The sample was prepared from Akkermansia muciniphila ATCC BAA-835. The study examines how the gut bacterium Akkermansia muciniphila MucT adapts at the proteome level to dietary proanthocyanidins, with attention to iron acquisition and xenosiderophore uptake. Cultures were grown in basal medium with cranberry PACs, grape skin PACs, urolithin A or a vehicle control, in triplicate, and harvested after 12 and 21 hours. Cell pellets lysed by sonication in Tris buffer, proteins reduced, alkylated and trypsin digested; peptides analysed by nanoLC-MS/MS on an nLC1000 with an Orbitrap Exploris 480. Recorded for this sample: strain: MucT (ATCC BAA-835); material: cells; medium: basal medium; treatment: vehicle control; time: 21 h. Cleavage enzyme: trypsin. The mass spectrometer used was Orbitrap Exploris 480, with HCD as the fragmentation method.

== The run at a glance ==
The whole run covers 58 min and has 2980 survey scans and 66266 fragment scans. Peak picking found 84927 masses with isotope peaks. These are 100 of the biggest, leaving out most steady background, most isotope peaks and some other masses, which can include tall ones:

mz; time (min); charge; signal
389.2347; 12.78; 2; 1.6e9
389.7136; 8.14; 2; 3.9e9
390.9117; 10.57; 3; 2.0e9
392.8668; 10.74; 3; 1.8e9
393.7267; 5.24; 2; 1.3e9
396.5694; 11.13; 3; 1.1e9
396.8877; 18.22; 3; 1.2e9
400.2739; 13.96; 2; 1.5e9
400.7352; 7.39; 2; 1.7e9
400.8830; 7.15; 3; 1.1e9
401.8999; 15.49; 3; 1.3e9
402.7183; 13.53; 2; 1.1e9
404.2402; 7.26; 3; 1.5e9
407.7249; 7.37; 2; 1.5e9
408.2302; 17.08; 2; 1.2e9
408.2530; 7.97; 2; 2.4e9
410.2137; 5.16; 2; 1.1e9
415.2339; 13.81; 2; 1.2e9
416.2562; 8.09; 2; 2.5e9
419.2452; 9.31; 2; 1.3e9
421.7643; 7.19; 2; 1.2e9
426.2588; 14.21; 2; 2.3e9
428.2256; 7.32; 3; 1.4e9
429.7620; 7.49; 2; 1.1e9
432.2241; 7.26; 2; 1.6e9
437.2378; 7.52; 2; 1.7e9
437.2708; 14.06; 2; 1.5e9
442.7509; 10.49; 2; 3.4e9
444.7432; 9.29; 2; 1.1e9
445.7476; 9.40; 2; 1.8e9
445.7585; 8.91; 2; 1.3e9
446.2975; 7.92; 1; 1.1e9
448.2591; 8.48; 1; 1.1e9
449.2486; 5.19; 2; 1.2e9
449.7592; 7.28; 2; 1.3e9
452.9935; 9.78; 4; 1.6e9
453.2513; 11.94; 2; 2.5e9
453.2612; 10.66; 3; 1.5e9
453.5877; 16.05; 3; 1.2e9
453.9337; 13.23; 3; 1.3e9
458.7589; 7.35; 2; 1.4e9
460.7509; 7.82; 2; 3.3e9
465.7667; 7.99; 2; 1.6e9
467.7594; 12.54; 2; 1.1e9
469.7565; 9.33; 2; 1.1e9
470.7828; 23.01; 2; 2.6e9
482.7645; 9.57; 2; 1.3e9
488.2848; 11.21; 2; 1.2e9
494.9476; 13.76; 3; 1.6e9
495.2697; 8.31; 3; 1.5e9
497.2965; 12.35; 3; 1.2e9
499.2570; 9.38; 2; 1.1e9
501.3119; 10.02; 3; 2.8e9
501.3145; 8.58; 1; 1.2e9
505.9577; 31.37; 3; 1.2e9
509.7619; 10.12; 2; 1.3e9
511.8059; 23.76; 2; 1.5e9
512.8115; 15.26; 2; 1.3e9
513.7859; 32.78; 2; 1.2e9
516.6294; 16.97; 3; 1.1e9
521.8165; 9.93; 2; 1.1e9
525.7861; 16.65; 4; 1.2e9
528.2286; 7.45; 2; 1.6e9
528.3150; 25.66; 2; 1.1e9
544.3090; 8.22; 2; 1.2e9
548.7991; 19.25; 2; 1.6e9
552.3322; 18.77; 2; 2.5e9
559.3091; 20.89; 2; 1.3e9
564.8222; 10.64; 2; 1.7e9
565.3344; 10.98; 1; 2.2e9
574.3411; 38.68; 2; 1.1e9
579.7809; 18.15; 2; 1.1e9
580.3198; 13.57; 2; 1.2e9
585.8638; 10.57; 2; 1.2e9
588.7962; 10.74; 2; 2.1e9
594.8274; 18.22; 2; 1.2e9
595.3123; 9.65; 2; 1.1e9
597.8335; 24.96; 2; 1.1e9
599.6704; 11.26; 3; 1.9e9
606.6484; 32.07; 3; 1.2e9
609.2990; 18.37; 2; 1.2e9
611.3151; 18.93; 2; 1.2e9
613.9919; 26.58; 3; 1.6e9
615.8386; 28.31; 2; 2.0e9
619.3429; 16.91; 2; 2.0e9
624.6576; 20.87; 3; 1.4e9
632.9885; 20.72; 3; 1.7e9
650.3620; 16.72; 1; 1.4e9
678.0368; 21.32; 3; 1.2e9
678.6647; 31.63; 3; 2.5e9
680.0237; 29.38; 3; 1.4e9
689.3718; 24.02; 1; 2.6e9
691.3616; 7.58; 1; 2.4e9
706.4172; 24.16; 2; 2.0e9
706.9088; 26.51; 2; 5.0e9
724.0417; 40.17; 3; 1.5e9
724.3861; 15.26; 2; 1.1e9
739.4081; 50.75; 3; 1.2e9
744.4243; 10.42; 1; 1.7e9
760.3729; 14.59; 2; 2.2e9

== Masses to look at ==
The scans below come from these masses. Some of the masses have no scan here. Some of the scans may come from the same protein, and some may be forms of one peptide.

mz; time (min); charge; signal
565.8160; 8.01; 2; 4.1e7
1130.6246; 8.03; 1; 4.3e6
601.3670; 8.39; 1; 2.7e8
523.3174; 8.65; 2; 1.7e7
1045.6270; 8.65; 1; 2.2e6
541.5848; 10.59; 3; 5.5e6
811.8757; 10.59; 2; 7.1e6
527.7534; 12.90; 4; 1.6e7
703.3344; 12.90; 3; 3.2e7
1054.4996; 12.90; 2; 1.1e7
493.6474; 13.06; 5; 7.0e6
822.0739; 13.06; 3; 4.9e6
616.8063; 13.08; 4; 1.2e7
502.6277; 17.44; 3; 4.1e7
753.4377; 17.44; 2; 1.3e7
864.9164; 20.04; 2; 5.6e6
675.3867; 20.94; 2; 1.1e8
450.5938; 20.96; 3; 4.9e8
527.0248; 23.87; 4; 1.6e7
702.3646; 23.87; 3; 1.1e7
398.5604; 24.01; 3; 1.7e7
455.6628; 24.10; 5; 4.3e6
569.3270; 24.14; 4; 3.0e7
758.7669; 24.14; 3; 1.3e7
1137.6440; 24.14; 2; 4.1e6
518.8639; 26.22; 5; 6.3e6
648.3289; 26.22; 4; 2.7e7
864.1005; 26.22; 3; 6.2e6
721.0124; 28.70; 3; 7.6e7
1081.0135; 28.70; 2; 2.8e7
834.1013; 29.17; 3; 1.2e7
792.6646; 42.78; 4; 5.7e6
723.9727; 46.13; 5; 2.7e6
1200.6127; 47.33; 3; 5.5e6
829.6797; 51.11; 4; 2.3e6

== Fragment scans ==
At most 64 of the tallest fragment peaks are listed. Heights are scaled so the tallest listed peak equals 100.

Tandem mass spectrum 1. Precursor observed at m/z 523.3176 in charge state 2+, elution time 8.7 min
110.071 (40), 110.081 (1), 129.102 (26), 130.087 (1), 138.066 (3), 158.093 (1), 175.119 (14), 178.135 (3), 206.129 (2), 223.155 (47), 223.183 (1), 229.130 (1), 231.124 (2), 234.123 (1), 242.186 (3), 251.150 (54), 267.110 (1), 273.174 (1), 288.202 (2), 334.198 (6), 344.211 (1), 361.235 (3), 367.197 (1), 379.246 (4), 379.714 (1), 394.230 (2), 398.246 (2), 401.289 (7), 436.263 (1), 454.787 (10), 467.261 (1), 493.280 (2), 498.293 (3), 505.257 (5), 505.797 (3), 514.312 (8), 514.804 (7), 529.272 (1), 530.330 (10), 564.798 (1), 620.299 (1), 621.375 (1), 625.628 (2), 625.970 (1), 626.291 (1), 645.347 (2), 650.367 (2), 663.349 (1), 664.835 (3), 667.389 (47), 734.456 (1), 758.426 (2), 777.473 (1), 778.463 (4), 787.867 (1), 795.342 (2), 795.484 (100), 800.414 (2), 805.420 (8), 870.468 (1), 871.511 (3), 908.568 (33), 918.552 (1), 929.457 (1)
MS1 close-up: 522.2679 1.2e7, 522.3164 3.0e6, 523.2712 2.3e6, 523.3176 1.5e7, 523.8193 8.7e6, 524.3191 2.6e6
Assigned peaks:
ion	m/z
H immonium	110.071
y1-NH3	158.093
y1	175.119
a2	223.155
internal LK	242.186
b2	251.150
internal HE	267.110
y2	288.202
y5²⁺	334.198
b3-H2O	361.235
b3	379.246
y6²⁺	398.246
y3	401.289
b7²⁺	436.263
y7²⁺	454.787
internal HELL	493.280
b4-H2O	498.293
prec-H2O²⁺	514.312
prec-NH3²⁺	514.804
y4	530.330
b5	645.347
y5-NH3	650.367
y5	667.389
b6	758.426
y6-H2O	777.473
y6-NH3	778.463
y6	795.484
b7	871.511
y7	908.568
Peptide candidates:
- HLKHELLR | 0.99

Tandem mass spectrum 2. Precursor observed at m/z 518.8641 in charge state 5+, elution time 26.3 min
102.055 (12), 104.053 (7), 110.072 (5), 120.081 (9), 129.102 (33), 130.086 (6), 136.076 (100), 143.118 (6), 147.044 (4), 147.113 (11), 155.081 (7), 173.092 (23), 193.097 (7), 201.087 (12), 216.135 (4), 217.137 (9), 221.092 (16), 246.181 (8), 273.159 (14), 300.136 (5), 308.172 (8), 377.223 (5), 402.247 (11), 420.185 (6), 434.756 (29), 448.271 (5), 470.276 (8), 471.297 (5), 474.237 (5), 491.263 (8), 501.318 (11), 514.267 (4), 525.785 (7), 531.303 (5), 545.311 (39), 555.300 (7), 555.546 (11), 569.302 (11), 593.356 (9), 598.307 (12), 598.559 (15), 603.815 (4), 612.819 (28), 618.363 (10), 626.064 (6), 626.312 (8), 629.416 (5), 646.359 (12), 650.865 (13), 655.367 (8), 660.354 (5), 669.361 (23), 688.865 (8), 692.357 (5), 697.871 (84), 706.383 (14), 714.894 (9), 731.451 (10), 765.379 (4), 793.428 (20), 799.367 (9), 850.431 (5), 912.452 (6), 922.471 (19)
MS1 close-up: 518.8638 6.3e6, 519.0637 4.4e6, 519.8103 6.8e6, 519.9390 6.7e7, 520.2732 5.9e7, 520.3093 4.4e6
Assigned peaks:
ion	m/z
E immonium	102.055
Y immonium	136.076
a2	173.092
b2	201.087
y3	402.247
y4	501.318
internal DLRE	514.267
y15³⁺	569.302
y10²⁺	593.356
y5	629.416
y11²⁺	650.865
y12-NH3²⁺	706.383
y12²⁺	714.894
Peptide candidates:
- AEGDLRENGGYQDAKEVEKVLNR | 0.90

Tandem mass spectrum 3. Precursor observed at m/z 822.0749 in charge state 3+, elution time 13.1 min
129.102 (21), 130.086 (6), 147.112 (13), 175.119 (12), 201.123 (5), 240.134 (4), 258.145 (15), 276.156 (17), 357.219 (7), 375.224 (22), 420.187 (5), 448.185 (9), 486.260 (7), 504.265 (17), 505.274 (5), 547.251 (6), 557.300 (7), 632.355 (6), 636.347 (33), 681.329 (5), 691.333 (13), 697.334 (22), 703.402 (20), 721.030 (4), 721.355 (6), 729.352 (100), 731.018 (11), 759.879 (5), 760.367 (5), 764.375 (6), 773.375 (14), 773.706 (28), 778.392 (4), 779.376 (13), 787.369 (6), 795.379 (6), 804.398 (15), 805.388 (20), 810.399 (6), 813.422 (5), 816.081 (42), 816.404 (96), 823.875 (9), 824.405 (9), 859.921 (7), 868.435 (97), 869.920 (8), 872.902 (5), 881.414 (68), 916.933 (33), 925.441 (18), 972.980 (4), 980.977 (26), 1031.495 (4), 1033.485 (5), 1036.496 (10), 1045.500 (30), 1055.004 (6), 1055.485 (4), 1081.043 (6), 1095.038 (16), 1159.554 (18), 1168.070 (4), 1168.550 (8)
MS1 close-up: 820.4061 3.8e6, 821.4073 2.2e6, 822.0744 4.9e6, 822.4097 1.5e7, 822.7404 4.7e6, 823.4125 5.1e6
Assigned peaks:
ion	m/z
y1-H2O	129.102
y1-NH3	130.086
y1	147.112
b2	201.123
y2-H2O	258.145
y2	276.156
b3	357.219
y3	375.224
y4-H2O	486.260
y4	504.265
b5	557.300
y5	632.355
y6	703.402
b7	729.352
b14²⁺	759.879
prec-H2O³⁺	816.081
prec-NH3³⁺	816.404
y15-NH3²⁺	859.921
y15²⁺	868.435
b16-NH3²⁺	872.902
b16²⁺	881.414
b17²⁺	916.933
b18²⁺	980.977
b19-H2O²⁺	1036.496
b19²⁺	1045.500
b20²⁺	1095.038
b21²⁺	1159.554
Peptide candidates:
- ISRAEGDLRENGGYQDAKEVEK | 0.99

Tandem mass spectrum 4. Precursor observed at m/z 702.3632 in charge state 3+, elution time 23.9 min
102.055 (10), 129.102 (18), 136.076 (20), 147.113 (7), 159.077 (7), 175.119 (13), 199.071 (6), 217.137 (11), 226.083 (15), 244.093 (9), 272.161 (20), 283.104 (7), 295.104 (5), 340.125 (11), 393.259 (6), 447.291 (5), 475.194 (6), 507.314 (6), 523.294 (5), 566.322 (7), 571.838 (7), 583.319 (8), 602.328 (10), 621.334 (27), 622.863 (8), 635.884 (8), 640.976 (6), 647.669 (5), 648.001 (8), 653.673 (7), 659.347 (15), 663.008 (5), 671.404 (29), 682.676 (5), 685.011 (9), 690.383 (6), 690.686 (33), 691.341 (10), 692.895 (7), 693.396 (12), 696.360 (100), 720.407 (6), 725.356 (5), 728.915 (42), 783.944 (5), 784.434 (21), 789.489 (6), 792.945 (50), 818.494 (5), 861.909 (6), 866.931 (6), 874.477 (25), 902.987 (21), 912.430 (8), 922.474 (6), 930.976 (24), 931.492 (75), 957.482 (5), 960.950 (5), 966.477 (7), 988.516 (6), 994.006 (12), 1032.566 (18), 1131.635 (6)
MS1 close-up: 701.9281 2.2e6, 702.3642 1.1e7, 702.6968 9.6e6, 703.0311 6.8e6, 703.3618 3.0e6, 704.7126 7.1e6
Assigned peaks:
ion	m/z
a1	102.055
Y immonium	136.076
y1	175.119
b2-H2O	226.083
b2	244.093
b3-H2O	283.104
b4-H2O	340.125
y6²⁺	393.259
y8²⁺	507.314
y9²⁺	571.838
y15³⁺	602.328
y16³⁺	621.334
y10²⁺	635.884
y17³⁺	659.347
y11²⁺	671.404
prec-H2O³⁺	696.360
y12-NH3²⁺	720.407
y12²⁺	728.915
y13-H2O²⁺	783.944
y13-NH3²⁺	784.434
y13²⁺	792.945
y14²⁺	874.477
y15²⁺	902.987
y16²⁺	931.492
y17²⁺	988.516
Peptide candidates:
- ENGGYQDAKEVEKVLNRR | 0.99

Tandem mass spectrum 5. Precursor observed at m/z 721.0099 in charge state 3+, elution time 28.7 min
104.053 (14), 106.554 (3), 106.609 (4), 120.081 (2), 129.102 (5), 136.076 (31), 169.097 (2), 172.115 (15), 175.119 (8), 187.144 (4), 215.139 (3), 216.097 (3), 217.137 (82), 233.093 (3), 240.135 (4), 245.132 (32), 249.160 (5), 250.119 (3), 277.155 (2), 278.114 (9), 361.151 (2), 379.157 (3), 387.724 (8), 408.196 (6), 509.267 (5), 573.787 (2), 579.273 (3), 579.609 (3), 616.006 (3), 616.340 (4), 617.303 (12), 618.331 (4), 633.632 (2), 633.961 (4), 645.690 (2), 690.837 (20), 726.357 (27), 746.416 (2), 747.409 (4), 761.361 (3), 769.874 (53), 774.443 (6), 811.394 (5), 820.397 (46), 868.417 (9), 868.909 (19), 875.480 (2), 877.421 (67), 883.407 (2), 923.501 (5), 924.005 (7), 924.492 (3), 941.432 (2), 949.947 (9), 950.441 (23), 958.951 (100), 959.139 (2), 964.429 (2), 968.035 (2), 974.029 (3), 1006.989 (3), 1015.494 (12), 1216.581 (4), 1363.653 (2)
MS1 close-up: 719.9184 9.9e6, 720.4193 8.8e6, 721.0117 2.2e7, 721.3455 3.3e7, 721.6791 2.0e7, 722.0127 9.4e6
Assigned peaks:
ion	m/z
M immonium	104.053
F immonium	120.081
Y immonium	136.076
y1	175.119
internal NT	216.097
a2	217.137
b2	245.132
internal LY-CO	249.160
internal YN-CO	250.119
internal LY	277.155
internal YN	278.114
y7²⁺	387.724
b3	408.196
y9²⁺	509.267
y10²⁺	573.787
y11²⁺	617.303
y12²⁺	690.837
y13²⁺	726.357
y14-NH3²⁺	761.361
y14²⁺	769.874
y7	774.443
y15-H2O²⁺	811.394
y15²⁺	820.397
y16-H2O²⁺	868.417
y16-NH3²⁺	868.909
y16²⁺	877.421
y17-H2O²⁺	949.947
y17-NH3²⁺	950.441
y17²⁺	958.951
y18²⁺	1015.494
y11-NH3	1216.581
y12-NH3	1363.653
Peptide candidates:
- MLYNTSAFSEQDRGALMAR | 0.99

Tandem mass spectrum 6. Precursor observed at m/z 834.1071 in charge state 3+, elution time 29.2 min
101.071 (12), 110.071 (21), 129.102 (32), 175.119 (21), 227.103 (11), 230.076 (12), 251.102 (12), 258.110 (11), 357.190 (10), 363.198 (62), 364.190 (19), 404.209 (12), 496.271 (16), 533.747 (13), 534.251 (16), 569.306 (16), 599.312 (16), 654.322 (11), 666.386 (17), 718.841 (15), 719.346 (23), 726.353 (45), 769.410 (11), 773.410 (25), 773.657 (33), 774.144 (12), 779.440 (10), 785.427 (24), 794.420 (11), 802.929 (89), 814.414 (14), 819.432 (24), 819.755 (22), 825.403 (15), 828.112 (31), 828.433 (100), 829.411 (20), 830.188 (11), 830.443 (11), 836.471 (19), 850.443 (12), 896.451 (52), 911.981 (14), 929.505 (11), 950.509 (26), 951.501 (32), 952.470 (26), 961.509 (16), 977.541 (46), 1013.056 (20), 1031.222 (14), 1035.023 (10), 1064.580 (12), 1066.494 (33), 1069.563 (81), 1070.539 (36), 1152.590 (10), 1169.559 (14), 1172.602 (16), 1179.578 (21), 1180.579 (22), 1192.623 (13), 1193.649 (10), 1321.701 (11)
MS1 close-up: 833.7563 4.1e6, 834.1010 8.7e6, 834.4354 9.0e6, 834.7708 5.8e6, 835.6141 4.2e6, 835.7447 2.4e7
Assigned peaks:
ion	m/z
H immonium	110.071
y1	175.119
b3	357.190
y3	363.198
b7²⁺	404.209
b9²⁺	496.271
b5	599.312
y12-H2O²⁺	654.322
b12²⁺	666.386
b6-NH3	719.346
b15-NH3²⁺	794.420
b15²⁺	802.929
prec-H2O³⁺	828.112
prec-NH3³⁺	828.433
y8	896.451
b17²⁺	911.981
y18²⁺	951.501
b18²⁺	961.509
b20²⁺	1069.563
y11	1169.559
y22²⁺	1172.602
Peptide candidates:
- RAELEHALALARGTDFAVTDTSR | 0.99

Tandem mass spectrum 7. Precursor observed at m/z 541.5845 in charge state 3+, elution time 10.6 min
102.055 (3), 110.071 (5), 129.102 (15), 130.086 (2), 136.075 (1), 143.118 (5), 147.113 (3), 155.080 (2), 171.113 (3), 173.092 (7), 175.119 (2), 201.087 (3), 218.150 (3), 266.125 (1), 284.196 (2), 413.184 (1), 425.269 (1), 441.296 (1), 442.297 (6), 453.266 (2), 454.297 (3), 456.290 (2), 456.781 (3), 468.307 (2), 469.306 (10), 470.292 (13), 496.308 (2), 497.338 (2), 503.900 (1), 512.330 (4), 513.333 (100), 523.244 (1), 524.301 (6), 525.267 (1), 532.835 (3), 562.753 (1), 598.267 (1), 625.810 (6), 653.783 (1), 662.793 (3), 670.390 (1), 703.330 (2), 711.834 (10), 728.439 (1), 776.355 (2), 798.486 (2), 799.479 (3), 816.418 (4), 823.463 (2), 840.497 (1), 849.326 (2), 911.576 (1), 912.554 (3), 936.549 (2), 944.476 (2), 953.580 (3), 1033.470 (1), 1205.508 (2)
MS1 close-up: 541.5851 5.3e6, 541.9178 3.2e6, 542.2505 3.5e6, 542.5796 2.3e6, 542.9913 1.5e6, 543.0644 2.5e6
Assigned peaks:
ion	m/z
E immonium	102.055
y1-H2O	129.102
y1-NH3	130.086
Y immonium	136.075
y1	147.113
a2	173.092
b2	201.087
y2	218.150
y11²⁺	625.810
y13²⁺	711.834
y14²⁺	776.355
Peptide candidates:
- AEGDLRENGGYQDAK | 0.90

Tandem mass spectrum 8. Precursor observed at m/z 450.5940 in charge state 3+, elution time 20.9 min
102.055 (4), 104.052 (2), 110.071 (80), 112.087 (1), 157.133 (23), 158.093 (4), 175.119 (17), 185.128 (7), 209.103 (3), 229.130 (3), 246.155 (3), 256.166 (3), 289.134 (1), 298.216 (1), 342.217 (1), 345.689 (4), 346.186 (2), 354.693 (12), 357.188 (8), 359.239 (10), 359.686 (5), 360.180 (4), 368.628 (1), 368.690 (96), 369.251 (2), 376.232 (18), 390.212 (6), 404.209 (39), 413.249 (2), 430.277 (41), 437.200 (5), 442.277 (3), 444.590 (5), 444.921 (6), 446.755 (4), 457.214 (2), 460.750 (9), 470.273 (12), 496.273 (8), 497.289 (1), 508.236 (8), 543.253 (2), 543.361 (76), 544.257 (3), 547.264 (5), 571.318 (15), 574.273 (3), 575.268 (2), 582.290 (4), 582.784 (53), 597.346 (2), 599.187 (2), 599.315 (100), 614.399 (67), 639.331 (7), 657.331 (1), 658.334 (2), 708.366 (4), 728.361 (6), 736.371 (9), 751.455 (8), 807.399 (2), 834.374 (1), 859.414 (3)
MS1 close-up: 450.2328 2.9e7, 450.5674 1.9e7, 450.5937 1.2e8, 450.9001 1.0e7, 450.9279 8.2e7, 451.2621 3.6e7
Relative to scan 6, the neutral mass is about 1150.54 Da lighter. Recurring here: scan 6's b3, b5, b7²⁺, b9²⁺ and y1. Moved by the same mass, divided by the ion's charge: scan 6's y18²⁺ to 376.232 (y7²⁺ here).
Assigned peaks:
ion	m/z
E immonium	102.055
H immonium	110.071
R-NH3 immonium	112.087
internal AL-CO	157.133
y1-NH3	158.093
y1	175.119
internal AL	185.128
internal HA	209.103
y2-NH3	229.130
y2	246.155
internal ALA	256.166
y3-NH3	342.217
b3	357.188
y3	359.239
b6-H2O²⁺	359.686
b6-NH3²⁺	360.180
b6²⁺	368.690
internal ALAL	369.251
y7²⁺	376.232
b7²⁺	404.209
y4-NH3	413.249
y4	430.277
a4	442.277
prec-H2O³⁺	444.590
prec-NH3³⁺	444.921
b8²⁺	460.750
b4	470.273
b9²⁺	496.273
y9²⁺	497.289
y5	543.361
a5	571.318
b5-NH3	582.290
b5	599.315
y6	614.399
b6	736.371
y7	751.455
Peptide candidates:
- RAELEHALALAR | 0.99

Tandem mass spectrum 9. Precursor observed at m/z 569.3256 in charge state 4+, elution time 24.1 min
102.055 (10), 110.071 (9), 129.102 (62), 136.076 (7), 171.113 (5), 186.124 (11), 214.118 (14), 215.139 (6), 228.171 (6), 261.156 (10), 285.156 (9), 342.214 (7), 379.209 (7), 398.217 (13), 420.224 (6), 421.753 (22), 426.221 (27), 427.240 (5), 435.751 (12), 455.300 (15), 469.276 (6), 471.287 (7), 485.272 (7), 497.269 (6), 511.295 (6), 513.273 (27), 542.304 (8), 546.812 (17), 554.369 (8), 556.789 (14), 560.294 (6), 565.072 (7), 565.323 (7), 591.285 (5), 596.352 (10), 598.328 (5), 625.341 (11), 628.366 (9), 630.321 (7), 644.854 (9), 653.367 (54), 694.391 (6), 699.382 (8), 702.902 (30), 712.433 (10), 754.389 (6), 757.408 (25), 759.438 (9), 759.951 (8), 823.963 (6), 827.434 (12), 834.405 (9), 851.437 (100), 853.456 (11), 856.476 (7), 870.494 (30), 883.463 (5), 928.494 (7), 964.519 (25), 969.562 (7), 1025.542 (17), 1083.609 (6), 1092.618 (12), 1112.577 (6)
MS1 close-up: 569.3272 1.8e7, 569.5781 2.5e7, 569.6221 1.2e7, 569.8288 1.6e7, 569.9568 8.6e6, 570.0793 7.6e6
Assigned peaks:
ion	m/z
E immonium	102.055
H immonium	110.071
b2²⁺	129.102
internal VN-CO	186.124
internal VN	214.118
internal VK	228.171
y2	261.156
internal NVK	342.214
b6²⁺	379.209
y3	398.217
y7²⁺	426.221
b7-NH3²⁺	427.240
b7²⁺	435.751
internal NVKI	455.300
y4	511.295
b9²⁺	542.304
y9²⁺	546.812
prec-NH3⁴⁺	565.072
prec-NH3⁴⁺ M+1	565.323
internal PENLH	591.285
y10²⁺	596.352
y5	625.341
b5	628.366
y11-NH3²⁺	644.854
y11²⁺	653.367
y12-NH3²⁺	694.391
y12²⁺	702.902
b12²⁺	712.433
y6	754.389
b6	757.408
y13²⁺	759.438
y14²⁺	823.963
y7-NH3	834.405
y7	851.437
b7	870.494
y8	964.519
b8	969.562
b9	1083.609
y9	1092.618
Peptide candidates:
- KKELEELVNVKIPENLHNK | 0.99
Probable co-eluting peptide: LGNYFSPTGATLSNHK, 3+, precursor 569.62. Ions: b2 171.113, b3 285.156, y5 598.328, y6 699.382, y8 827.434, y10 1025.542, y11 1112.577

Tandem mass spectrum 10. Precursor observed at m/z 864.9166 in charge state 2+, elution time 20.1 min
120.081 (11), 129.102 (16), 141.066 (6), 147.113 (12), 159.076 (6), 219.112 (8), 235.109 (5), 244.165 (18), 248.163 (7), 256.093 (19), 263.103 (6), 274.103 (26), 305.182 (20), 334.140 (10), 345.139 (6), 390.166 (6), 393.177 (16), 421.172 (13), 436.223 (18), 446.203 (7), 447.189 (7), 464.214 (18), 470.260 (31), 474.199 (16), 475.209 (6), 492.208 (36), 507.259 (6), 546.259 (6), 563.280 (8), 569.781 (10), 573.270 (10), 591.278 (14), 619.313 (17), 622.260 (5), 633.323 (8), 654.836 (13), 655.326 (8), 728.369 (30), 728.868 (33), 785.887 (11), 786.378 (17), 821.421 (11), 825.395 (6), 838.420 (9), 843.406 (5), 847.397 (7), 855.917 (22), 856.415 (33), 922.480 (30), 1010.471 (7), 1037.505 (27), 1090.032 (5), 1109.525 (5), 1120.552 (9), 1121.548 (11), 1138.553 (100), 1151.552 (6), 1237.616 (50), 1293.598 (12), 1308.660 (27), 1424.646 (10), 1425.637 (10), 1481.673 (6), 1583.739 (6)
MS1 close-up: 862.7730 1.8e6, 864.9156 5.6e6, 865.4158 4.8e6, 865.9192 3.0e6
Assigned peaks:
ion	m/z
F immonium	120.081
y1-H2O	129.102
b2-H2O	141.066
y1	147.113
b2	159.076
internal FA	219.112
internal DF-CO	235.109
y2	248.163
b3-H2O	256.093
internal DF	263.103
b3	274.103
y3	305.182
internal DFA	334.140
a4	393.177
b4	421.172
y4	436.223
a5	464.214
b5-H2O	474.199
b5	492.208
y5	507.259
a6	563.280
y11²⁺	569.781
b6-H2O	573.270
b6	591.278
y12²⁺	619.313
y13²⁺	654.836
y14²⁺	728.369
y14²⁺ M+1	728.868
y15²⁺	785.887
y8	821.421
prec-H2O²⁺	855.917
prec-H2O²⁺ M+1	856.415
y9	922.480
y10	1037.505
y11-H2O	1120.552
y11-H2O M+1	1121.548
y11	1138.553
y12	1237.616
b13	1293.598
y13	1308.660
b14	1424.646
b14 M+1	1425.637
b15	1481.673
Peptide candidates:
- GTDFAVTDTSRAAMGTK | 0.99

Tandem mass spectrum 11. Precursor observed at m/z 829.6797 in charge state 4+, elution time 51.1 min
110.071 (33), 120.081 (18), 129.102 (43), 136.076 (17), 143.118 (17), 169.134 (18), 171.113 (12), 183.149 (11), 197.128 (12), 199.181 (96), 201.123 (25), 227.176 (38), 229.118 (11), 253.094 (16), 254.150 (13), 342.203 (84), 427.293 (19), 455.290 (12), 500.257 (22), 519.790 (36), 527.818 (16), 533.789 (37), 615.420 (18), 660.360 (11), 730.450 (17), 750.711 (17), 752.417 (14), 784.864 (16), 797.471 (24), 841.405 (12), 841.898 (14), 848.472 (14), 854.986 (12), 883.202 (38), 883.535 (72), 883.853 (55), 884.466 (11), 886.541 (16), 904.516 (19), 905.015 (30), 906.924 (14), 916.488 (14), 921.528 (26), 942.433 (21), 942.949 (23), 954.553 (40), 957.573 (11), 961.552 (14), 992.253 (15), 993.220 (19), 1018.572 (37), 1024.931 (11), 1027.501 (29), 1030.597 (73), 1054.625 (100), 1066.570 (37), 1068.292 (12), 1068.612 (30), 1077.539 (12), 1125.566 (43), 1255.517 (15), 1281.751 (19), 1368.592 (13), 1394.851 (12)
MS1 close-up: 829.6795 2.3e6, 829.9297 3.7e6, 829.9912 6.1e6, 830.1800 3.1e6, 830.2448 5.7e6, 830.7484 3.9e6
Assigned peaks:
ion	m/z
H immonium	110.071
F immonium	120.081
b2	253.094
internal PVG	254.150
internal LSLI	427.293
y5	500.257
b10²⁺	533.789
b13²⁺	660.360
y21³⁺	750.711
b15²⁺	752.417
y14²⁺	784.864
y15²⁺	841.405
y16²⁺	906.924
y17²⁺	942.433
y19²⁺	1027.501
b10	1066.570
y21²⁺	1125.566
y11	1255.517
y12	1368.592
Peptide candidates:
- HDASKPLFGLPVGIAMLSLIEQDHMDGGPNR | 0.90

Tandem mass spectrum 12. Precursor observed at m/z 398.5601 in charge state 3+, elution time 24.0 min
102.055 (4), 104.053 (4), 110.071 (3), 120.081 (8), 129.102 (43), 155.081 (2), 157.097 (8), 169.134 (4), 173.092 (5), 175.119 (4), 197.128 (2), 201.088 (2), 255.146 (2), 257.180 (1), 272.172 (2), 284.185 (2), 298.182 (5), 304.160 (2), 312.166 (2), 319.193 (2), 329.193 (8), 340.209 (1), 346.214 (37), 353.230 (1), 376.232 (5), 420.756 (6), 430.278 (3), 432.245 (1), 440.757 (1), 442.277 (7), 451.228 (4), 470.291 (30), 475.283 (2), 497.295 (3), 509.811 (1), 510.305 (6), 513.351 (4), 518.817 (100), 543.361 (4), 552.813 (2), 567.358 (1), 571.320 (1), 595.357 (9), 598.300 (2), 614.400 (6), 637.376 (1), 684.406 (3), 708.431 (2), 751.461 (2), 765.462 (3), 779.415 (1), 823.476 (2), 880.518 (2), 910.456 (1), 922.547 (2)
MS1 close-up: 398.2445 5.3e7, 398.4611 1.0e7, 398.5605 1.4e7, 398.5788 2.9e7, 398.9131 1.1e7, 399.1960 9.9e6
Against scan 8, the neutral mass is about 156.10 Da lighter. Shared peaks include scan 8's y1, y4, y5, y6, y7, y7²⁺ and y9²⁺. Moved by the same mass: scan 8's b3 to 201.088 (b2 here).
Assigned peaks:
ion	m/z
E immonium	102.055
H immonium	110.071
a2	173.092
y1	175.119
b2	201.088
y7²⁺	376.232
y4	430.278
y8-NH3²⁺	432.245
y8²⁺	440.757
y9²⁺	497.295
y5	543.361
y10-H2O²⁺	552.813
y6	614.400
y7	751.461
Peptide candidates:
- AELEHALALAR | 0.90
Probable co-eluting peptide: GVPVRLEIGPR, 3+, precursor 398.24. Ions: b2 157.097, y2 272.172, y3 329.193, y4 442.277, y5 571.320, y6 684.406

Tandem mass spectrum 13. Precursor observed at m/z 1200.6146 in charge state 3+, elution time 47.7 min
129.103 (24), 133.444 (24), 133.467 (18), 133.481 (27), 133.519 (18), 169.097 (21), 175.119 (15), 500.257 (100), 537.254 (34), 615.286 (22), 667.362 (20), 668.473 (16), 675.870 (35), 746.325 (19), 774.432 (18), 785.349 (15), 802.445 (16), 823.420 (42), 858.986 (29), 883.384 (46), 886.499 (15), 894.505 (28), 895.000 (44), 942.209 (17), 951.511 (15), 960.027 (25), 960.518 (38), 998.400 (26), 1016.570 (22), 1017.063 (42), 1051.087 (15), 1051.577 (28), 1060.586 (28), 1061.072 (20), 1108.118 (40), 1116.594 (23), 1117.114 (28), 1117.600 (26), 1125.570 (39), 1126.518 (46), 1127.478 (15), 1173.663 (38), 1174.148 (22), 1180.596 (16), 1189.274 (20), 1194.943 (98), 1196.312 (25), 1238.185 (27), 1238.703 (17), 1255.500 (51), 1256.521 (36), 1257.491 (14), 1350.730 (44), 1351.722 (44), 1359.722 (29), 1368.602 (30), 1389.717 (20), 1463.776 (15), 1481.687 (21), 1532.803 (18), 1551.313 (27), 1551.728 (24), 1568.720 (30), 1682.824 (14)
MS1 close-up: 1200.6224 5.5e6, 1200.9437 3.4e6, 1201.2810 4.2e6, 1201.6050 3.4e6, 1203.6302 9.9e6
Against scan 11, this peptide measures about 284.13 Da heavier. Shared peaks include that scan's y5, y11, y12 and y21²⁺. Moved by the same mass, divided by the ion's charge: scan 11's b10 to 1350.730 (b12 here), b10²⁺ to 675.870 (b12²⁺ here), b13²⁺ to 802.445 (b15²⁺ here).
Assigned peaks:
ion	m/z
y1	175.119
y5	500.257
b4	537.254
y6	615.286
b12-NH3²⁺	667.362
b12²⁺	675.870
y7	746.325
b15²⁺	802.445
b7	823.420
b16²⁺	858.986
y8	883.384
b17²⁺	894.505
b17²⁺ M+1	895.000
b18-NH3²⁺	951.511
b18²⁺	960.027
y9	998.400
b19²⁺	1016.570
b19²⁺ M+1	1017.063
b20-H2O²⁺	1051.087
b20-NH3²⁺	1051.577
b21-NH3²⁺	1108.118
y21²⁺	1125.570
prec-NH3³⁺	1194.943
y11	1255.500
b12	1350.730
b12 M+1	1351.722
y12	1368.602
y13	1481.687
y14	1568.720
Peptide candidates:
- QRHDASKPLFGLPVGIAMLSLIEQDHMDGGPNR | 0.99

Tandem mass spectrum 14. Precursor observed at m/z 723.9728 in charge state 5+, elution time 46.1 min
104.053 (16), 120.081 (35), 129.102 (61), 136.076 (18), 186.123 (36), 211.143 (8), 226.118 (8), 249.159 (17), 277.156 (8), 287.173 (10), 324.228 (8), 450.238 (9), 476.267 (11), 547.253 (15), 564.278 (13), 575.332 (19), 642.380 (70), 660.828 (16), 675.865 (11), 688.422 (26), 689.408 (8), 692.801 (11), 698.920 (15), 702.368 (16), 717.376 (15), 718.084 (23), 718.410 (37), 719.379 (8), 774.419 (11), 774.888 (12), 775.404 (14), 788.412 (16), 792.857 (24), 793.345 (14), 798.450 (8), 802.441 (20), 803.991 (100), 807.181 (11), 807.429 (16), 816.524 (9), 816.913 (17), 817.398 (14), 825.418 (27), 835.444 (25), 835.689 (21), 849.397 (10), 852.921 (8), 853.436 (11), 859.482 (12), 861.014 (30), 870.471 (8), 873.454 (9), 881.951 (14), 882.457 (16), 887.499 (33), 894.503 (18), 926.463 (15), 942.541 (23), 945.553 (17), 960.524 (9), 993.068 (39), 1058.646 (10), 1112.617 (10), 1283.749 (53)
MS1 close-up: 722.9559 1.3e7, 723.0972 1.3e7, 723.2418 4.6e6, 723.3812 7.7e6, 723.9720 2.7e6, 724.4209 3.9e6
Relative to scan 13, this peptide measures about 16.01 Da heavier. Recurring here: scan 13's b12²⁺, b15²⁺ and b17²⁺.
Assigned peaks:
ion	m/z
M immonium	104.053
F immonium	120.081
b12²⁺	675.865
y12²⁺	692.801
y14²⁺	792.857
b15²⁺	802.441
y15-CH4SO²⁺	817.398
y15²⁺	849.397
b17²⁺	894.503
Peptide candidates:
- QRHDASKPLFGLPVGIAMLSLIEQDHM[+15.9949]DGGPNR | 0.60
- other | 0.40

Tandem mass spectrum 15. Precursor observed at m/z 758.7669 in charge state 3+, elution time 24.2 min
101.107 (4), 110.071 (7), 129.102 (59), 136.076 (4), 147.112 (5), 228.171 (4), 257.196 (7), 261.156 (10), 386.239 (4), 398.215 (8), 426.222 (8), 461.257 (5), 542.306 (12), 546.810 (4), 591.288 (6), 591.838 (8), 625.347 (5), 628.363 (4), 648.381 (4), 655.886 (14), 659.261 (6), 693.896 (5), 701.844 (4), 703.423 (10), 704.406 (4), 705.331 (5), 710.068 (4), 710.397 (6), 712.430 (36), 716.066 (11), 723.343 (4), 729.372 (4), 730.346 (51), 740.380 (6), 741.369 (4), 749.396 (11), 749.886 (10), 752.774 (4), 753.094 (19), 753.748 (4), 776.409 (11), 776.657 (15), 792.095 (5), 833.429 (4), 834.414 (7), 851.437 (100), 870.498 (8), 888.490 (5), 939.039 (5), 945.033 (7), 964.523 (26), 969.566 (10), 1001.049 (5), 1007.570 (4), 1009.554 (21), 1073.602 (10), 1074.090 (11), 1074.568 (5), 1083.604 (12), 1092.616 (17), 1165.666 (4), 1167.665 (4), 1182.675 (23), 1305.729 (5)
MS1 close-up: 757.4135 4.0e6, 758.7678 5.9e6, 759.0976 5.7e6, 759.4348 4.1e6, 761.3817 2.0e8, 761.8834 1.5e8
Same neutral mass as scan 9, at another charge and at about the same time. The peaks in common include scan 9's y2, y3, y5, y7, y7²⁺, y8, y9 and y9²⁺.
Assigned peaks:
ion	m/z
a1	101.107
H immonium	110.071
b2²⁺	129.102
y1	147.112
internal VK	228.171
b2	257.196
y2	261.156
b3	386.239
y3	398.215
y7²⁺	426.222
b9²⁺	542.306
y9²⁺	546.810
internal PENLH	591.288
b10²⁺	591.838
y5	625.347
b5	628.363
b11²⁺	655.886
y12-H2O²⁺	693.896
b12-H2O²⁺	703.423
internal PENLHN	705.331
b12²⁺	712.430
y18³⁺	716.066
b6-NH3	740.380
prec-NH3³⁺	753.094
y7-H2O	833.429
y7-NH3	834.414
y7	851.437
b7	870.498
y15²⁺	888.490
b16²⁺	939.039
y16²⁺	945.033
y8	964.523
b8	969.566
y17-NH3²⁺	1001.049
b17²⁺	1007.570
y17²⁺	1009.554
y18²⁺	1073.602
b9	1083.604
y9	1092.616
b10	1182.675
y11	1305.729
Peptide candidates:
- KKELEELVNVKIPENLHNK | 0.99

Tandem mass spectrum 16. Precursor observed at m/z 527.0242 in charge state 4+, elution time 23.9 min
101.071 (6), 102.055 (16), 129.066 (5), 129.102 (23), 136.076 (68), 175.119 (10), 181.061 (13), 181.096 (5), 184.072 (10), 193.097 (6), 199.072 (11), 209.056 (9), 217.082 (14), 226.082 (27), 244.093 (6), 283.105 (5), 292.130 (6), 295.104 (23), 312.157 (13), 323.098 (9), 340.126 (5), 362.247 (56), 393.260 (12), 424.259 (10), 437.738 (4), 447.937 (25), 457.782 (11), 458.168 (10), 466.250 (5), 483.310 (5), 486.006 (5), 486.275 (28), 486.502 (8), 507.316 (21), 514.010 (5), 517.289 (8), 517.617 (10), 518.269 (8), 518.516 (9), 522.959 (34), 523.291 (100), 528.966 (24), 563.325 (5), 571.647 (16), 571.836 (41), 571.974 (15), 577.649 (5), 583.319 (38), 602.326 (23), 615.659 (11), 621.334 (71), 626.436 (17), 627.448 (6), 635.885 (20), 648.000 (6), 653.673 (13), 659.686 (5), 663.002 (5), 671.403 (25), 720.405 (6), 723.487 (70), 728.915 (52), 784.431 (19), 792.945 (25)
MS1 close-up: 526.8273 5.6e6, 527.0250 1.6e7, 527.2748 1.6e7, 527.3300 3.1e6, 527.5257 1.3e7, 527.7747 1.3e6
Same neutral mass as scan 4, at another charge and at about the same time. Recurring here: that scan's y8²⁺, y9²⁺, y10²⁺, y11²⁺, y12²⁺, y13²⁺, y15³⁺ and y16³⁺.
Assigned peaks:
ion	m/z
Q immonium	101.071
a1	102.055
Y immonium	136.076
y1	175.119
b2-H2O	226.082
b2	244.093
b3-H2O	283.105
internal YQ	292.130
b4-H2O	340.126
y6²⁺	393.260
y10³⁺	424.259
y11³⁺	447.937
y7²⁺	457.782
y16⁴⁺	466.250
y12³⁺	486.275
y8²⁺	507.316
y13³⁺	528.966
y9-NH3²⁺	563.325
y9²⁺	571.836
y14³⁺	583.319
y15³⁺	602.326
y16³⁺	621.334
y10²⁺	635.885
y11²⁺	671.403
y12-NH3²⁺	720.405
y12²⁺	728.915
y13-NH3²⁺	784.431
y13²⁺	792.945
Peptide candidates:
- ENGGYQDAKEVEKVLNRR | 0.99

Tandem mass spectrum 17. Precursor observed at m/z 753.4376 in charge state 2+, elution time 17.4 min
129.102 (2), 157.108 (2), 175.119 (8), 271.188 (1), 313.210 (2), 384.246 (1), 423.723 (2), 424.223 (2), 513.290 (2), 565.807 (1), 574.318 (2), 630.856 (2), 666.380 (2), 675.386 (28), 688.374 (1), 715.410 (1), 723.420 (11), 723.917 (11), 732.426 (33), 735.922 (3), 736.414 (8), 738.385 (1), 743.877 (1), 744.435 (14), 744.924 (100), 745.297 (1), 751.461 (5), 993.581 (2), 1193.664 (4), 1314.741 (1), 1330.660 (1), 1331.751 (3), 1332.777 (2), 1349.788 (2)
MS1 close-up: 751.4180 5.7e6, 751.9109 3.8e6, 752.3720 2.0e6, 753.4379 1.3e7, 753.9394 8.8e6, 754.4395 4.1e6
Compared with scan 8, the neutral mass is about 156.10 Da heavier. The peaks in common include that scan's y1 and y7. Moved by the same mass, divided by the ion's charge: scan 8's b3 to 513.290 (b4 here), b9²⁺ to 574.318 (b10²⁺ here).
Assigned peaks:
ion	m/z
y1-H2O	157.108
y1	175.119
b2	313.210
b3	384.246
b4	513.290
b10-NH3²⁺	565.807
b10²⁺	574.318
b11²⁺	630.856
b12²⁺	666.380
y12²⁺	675.386
b6-NH3	738.385
prec-H2O²⁺	744.435
prec-NH3²⁺	744.924
y7	751.461
y9	993.581
y11	1193.664
b12-NH3	1314.741
b12	1331.751
Peptide candidates:
- RRAELEHALALAR | 0.99

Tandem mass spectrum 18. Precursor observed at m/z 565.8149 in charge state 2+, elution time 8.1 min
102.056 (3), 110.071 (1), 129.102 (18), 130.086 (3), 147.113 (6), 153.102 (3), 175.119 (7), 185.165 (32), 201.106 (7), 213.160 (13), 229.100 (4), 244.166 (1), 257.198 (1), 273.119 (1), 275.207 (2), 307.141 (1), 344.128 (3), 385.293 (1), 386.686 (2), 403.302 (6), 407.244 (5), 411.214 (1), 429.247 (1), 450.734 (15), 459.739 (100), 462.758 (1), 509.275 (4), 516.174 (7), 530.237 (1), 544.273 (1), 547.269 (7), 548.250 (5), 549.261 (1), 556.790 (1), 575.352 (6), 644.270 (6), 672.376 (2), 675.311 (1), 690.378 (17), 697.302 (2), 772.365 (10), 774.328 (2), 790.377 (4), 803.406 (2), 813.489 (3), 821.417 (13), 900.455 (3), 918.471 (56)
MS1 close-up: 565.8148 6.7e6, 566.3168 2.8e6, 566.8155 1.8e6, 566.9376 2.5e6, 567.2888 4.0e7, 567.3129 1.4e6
Assigned peaks:
ion	m/z
y1-H2O	129.102
y1-NH3	130.086
y1	147.113
a2	185.165
internal PM-CO	201.106
b2	213.160
internal PM	229.100
y2-H2O	257.198
y2	275.207
internal PMD	344.128
y3-H2O	385.293
y3	403.302
y7²⁺	411.214
internal GDKK	429.247
y8-H2O²⁺	450.734
y8²⁺	459.739
y9²⁺	509.275
internal PMDGD	516.174
y5	575.352
internal PMDGDK	644.270
y6	690.378
y7-H2O	803.406
y7	821.417
y8-H2O	900.455
y8	918.471
Peptide candidates:
- IVPMDGDKKK | 0.99

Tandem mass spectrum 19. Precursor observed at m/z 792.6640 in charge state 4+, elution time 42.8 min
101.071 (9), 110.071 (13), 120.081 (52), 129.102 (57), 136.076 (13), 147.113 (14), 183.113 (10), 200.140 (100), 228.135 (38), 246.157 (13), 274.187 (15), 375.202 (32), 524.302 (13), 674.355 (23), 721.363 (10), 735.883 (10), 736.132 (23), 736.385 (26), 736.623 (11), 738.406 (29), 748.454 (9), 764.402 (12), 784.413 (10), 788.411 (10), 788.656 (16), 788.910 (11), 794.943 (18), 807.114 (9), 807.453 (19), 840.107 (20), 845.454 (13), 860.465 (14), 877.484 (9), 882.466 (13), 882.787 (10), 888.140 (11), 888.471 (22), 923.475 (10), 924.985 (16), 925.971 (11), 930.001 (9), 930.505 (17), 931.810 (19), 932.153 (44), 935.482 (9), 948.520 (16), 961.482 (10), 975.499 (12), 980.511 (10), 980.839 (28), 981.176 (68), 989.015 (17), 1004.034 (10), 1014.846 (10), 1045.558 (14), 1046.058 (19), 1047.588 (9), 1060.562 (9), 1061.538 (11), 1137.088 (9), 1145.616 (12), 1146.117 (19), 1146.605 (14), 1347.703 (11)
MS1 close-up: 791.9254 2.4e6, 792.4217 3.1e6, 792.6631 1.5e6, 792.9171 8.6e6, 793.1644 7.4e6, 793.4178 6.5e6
Assigned peaks:
ion	m/z
Q immonium	101.071
F immonium	120.081
y1-H2O	129.102
y1	147.113
y3²⁺	183.113
a2	200.140
b2	228.135
b3	375.202
y9²⁺	524.302
y12²⁺	674.355
y25⁴⁺	735.883
y25⁴⁺ M+1	736.132
y25⁴⁺ M+2	736.385
y13²⁺	738.406
y6	748.454
prec-NH3⁴⁺	788.411
prec-NH3⁴⁺ M+1	788.656
prec-NH3⁴⁺ M+2	788.910
y14²⁺	794.943
y15²⁺	860.465
y7	877.484
y23³⁺	888.140
y23³⁺ M+1	888.471
y16²⁺	924.985
y24³⁺	931.810
y24³⁺ M+1	932.153
y8	948.520
y17-NH3²⁺	980.511
y25³⁺	980.839
y25³⁺ M+1	981.176
y17²⁺	989.015
y18²⁺	1045.558
y18²⁺ M+1	1046.058
y9	1047.588
y20²⁺	1145.616
y20²⁺ M+1	1146.117
y12	1347.703
Peptide candidates:
- NLFMEDKSIIQEMIKGQDVAEVRQFAK | 0.99

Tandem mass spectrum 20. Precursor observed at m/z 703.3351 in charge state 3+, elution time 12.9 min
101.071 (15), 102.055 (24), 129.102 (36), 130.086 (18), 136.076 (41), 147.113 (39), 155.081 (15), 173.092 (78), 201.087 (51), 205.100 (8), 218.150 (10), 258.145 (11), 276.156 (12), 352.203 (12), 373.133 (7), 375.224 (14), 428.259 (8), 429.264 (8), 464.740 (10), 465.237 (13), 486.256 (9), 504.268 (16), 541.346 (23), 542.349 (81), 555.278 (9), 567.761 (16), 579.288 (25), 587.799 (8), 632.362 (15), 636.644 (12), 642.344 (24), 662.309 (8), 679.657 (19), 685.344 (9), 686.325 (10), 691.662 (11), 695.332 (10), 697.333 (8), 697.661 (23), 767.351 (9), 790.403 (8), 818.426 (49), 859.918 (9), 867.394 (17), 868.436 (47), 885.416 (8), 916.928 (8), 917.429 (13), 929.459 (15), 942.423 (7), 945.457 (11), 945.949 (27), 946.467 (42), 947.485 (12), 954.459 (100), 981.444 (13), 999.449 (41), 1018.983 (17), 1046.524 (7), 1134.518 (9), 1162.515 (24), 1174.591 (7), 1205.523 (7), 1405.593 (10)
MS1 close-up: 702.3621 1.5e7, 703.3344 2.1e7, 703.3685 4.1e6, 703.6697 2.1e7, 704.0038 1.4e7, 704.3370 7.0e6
Relative to scan 3, this peptide measures about 356.22 Da lighter. Shared peaks include that scan's y1, y2, y3, y4, y5 and y15²⁺. Shifted by that mass, divided by the ion's charge: scan 3's b5 to 201.087 (b2 here), b7 to 373.133 (b4 here), b19²⁺ to 867.394 (b16²⁺ here), b20²⁺ to 916.928 (b17²⁺ here), b21²⁺ to 981.444 (b18²⁺ here).
Assigned peaks:
ion	m/z
Q immonium	101.071
E immonium	102.055
y1-H2O	129.102
y1-NH3	130.086
Y immonium	136.076
y1	147.113
a2	173.092
b2	201.087
y2-H2O	258.145
y2	276.156
y6²⁺	352.203
b4	373.133
y3	375.224
y8-H2O²⁺	464.740
y8-NH3²⁺	465.237
y4-H2O	486.256
y4	504.268
y9²⁺	555.278
y5	632.362
y17³⁺	636.644
y18³⁺	679.657
prec-H2O³⁺	697.333
prec-NH3³⁺	697.661
y7	818.426
y15-NH3²⁺	859.918
b16²⁺	867.394
y15²⁺	868.436
b8	885.416
b17²⁺	916.928
y16-NH3²⁺	917.429
y8-NH3	929.459
b9	942.423
y17-H2O²⁺	945.457
y17-NH3²⁺	945.949
y17²⁺	954.459
b18²⁺	981.444
b10	999.449
y18²⁺	1018.983
a11	1134.518
b11	1162.515
b13	1405.593
Peptide candidates:
- AEGDLRENGGYQDAKEVEK | 0.99

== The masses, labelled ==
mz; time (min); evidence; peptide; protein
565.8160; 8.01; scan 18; IVPMDGDKKK; GreA/GreB family elongation factor (B2UNZ9)
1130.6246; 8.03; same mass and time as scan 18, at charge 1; IVPMDGDKKK; GreA/GreB family elongation factor (B2UNZ9)
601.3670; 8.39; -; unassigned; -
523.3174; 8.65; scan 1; HLKHELLR; GreA/GreB family elongation factor (B2UNZ9)
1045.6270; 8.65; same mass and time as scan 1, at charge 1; HLKHELLR; GreA/GreB family elongation factor (B2UNZ9)
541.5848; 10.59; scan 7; AEGDLRENGGYQDAK; GreA/GreB family elongation factor (B2UNZ9)
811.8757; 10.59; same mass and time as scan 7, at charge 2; AEGDLRENGGYQDAK; GreA/GreB family elongation factor (B2UNZ9)
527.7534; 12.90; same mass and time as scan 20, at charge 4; AEGDLRENGGYQDAKEVEK; GreA/GreB family elongation factor (B2UNZ9)
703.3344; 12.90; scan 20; AEGDLRENGGYQDAKEVEK; GreA/GreB family elongation factor (B2UNZ9)
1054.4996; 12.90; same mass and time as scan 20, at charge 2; AEGDLRENGGYQDAKEVEK; GreA/GreB family elongation factor (B2UNZ9)
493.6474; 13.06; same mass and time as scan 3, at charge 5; ISRAEGDLRENGGYQDAKEVEK; GreA/GreB family elongation factor (B2UNZ9)
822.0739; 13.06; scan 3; ISRAEGDLRENGGYQDAKEVEK; GreA/GreB family elongation factor (B2UNZ9)
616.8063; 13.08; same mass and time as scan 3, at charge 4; ISRAEGDLRENGGYQDAKEVEK; GreA/GreB family elongation factor (B2UNZ9)
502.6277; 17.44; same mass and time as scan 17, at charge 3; RRAELEHALALAR; GreA/GreB family elongation factor (B2UNZ9)
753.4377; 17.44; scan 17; RRAELEHALALAR; GreA/GreB family elongation factor (B2UNZ9)
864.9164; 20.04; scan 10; GTDFAVTDTSRAAMGTK; GreA/GreB family elongation factor (B2UNZ9)
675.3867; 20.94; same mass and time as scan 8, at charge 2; RAELEHALALAR; GreA/GreB family elongation factor (B2UNZ9)
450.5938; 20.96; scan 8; RAELEHALALAR; GreA/GreB family elongation factor (B2UNZ9)
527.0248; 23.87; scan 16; ENGGYQDAKEVEKVLNRR; GreA/GreB family elongation factor (B2UNZ9)
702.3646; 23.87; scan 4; ENGGYQDAKEVEKVLNRR; GreA/GreB family elongation factor (B2UNZ9)
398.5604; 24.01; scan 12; AELEHALALAR; GreA/GreB family elongation factor (B2UNZ9)
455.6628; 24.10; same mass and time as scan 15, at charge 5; KKELEELVNVKIPENLHNK; GreA/GreB family elongation factor (B2UNZ9)
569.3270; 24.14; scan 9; KKELEELVNVKIPENLHNK; GreA/GreB family elongation factor (B2UNZ9)
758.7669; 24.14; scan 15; KKELEELVNVKIPENLHNK; GreA/GreB family elongation factor (B2UNZ9)
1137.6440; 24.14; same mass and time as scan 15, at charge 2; KKELEELVNVKIPENLHNK; GreA/GreB family elongation factor (B2UNZ9)
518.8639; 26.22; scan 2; AEGDLRENGGYQDAKEVEKVLNR; GreA/GreB family elongation factor (B2UNZ9)
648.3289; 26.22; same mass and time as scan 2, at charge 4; AEGDLRENGGYQDAKEVEKVLNR; GreA/GreB family elongation factor (B2UNZ9)
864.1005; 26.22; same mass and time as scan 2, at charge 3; AEGDLRENGGYQDAKEVEKVLNR; GreA/GreB family elongation factor (B2UNZ9)
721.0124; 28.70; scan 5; MLYNTSAFSEQDRGALMAR; GreA/GreB family elongation factor (B2UNZ9)
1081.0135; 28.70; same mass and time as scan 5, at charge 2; MLYNTSAFSEQDRGALMAR; GreA/GreB family elongation factor (B2UNZ9)
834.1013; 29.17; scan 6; RAELEHALALARGTDFAVTDTSR; GreA/GreB family elongation factor (B2UNZ9)
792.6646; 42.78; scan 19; NLFMEDKSIIQEMIKGQDVAEVRQFAK; GreA/GreB family elongation factor (B2UNZ9)
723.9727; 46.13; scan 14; QRHDASKPLFGLPVGIAMLSLIEQDHM[+15.9949]DGGPNR (uncertain); GreA/GreB family elongation factor (B2UNZ9), if the peptide is right
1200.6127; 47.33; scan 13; QRHDASKPLFGLPVGIAMLSLIEQDHMDGGPNR; GreA/GreB family elongation factor (B2UNZ9)
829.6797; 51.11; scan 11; HDASKPLFGLPVGIAMLSLIEQDHMDGGPNR; GreA/GreB family elongation factor (B2UNZ9)

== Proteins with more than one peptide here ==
- Scans 1, 2, 3, 4, 5, 6, 7, 8, 9, 10, 11, 12, 13, 15, 16, 17, 18, 19 and 20: 17 peptides of GreA/GreB family elongation factor (Amuc_0531, B2UNZ9). These scans cover residues 329-336, 350-382, 388-433, 470-488, 490-545 and 595-604 of its 615 residues. Scan 14 may belong here too.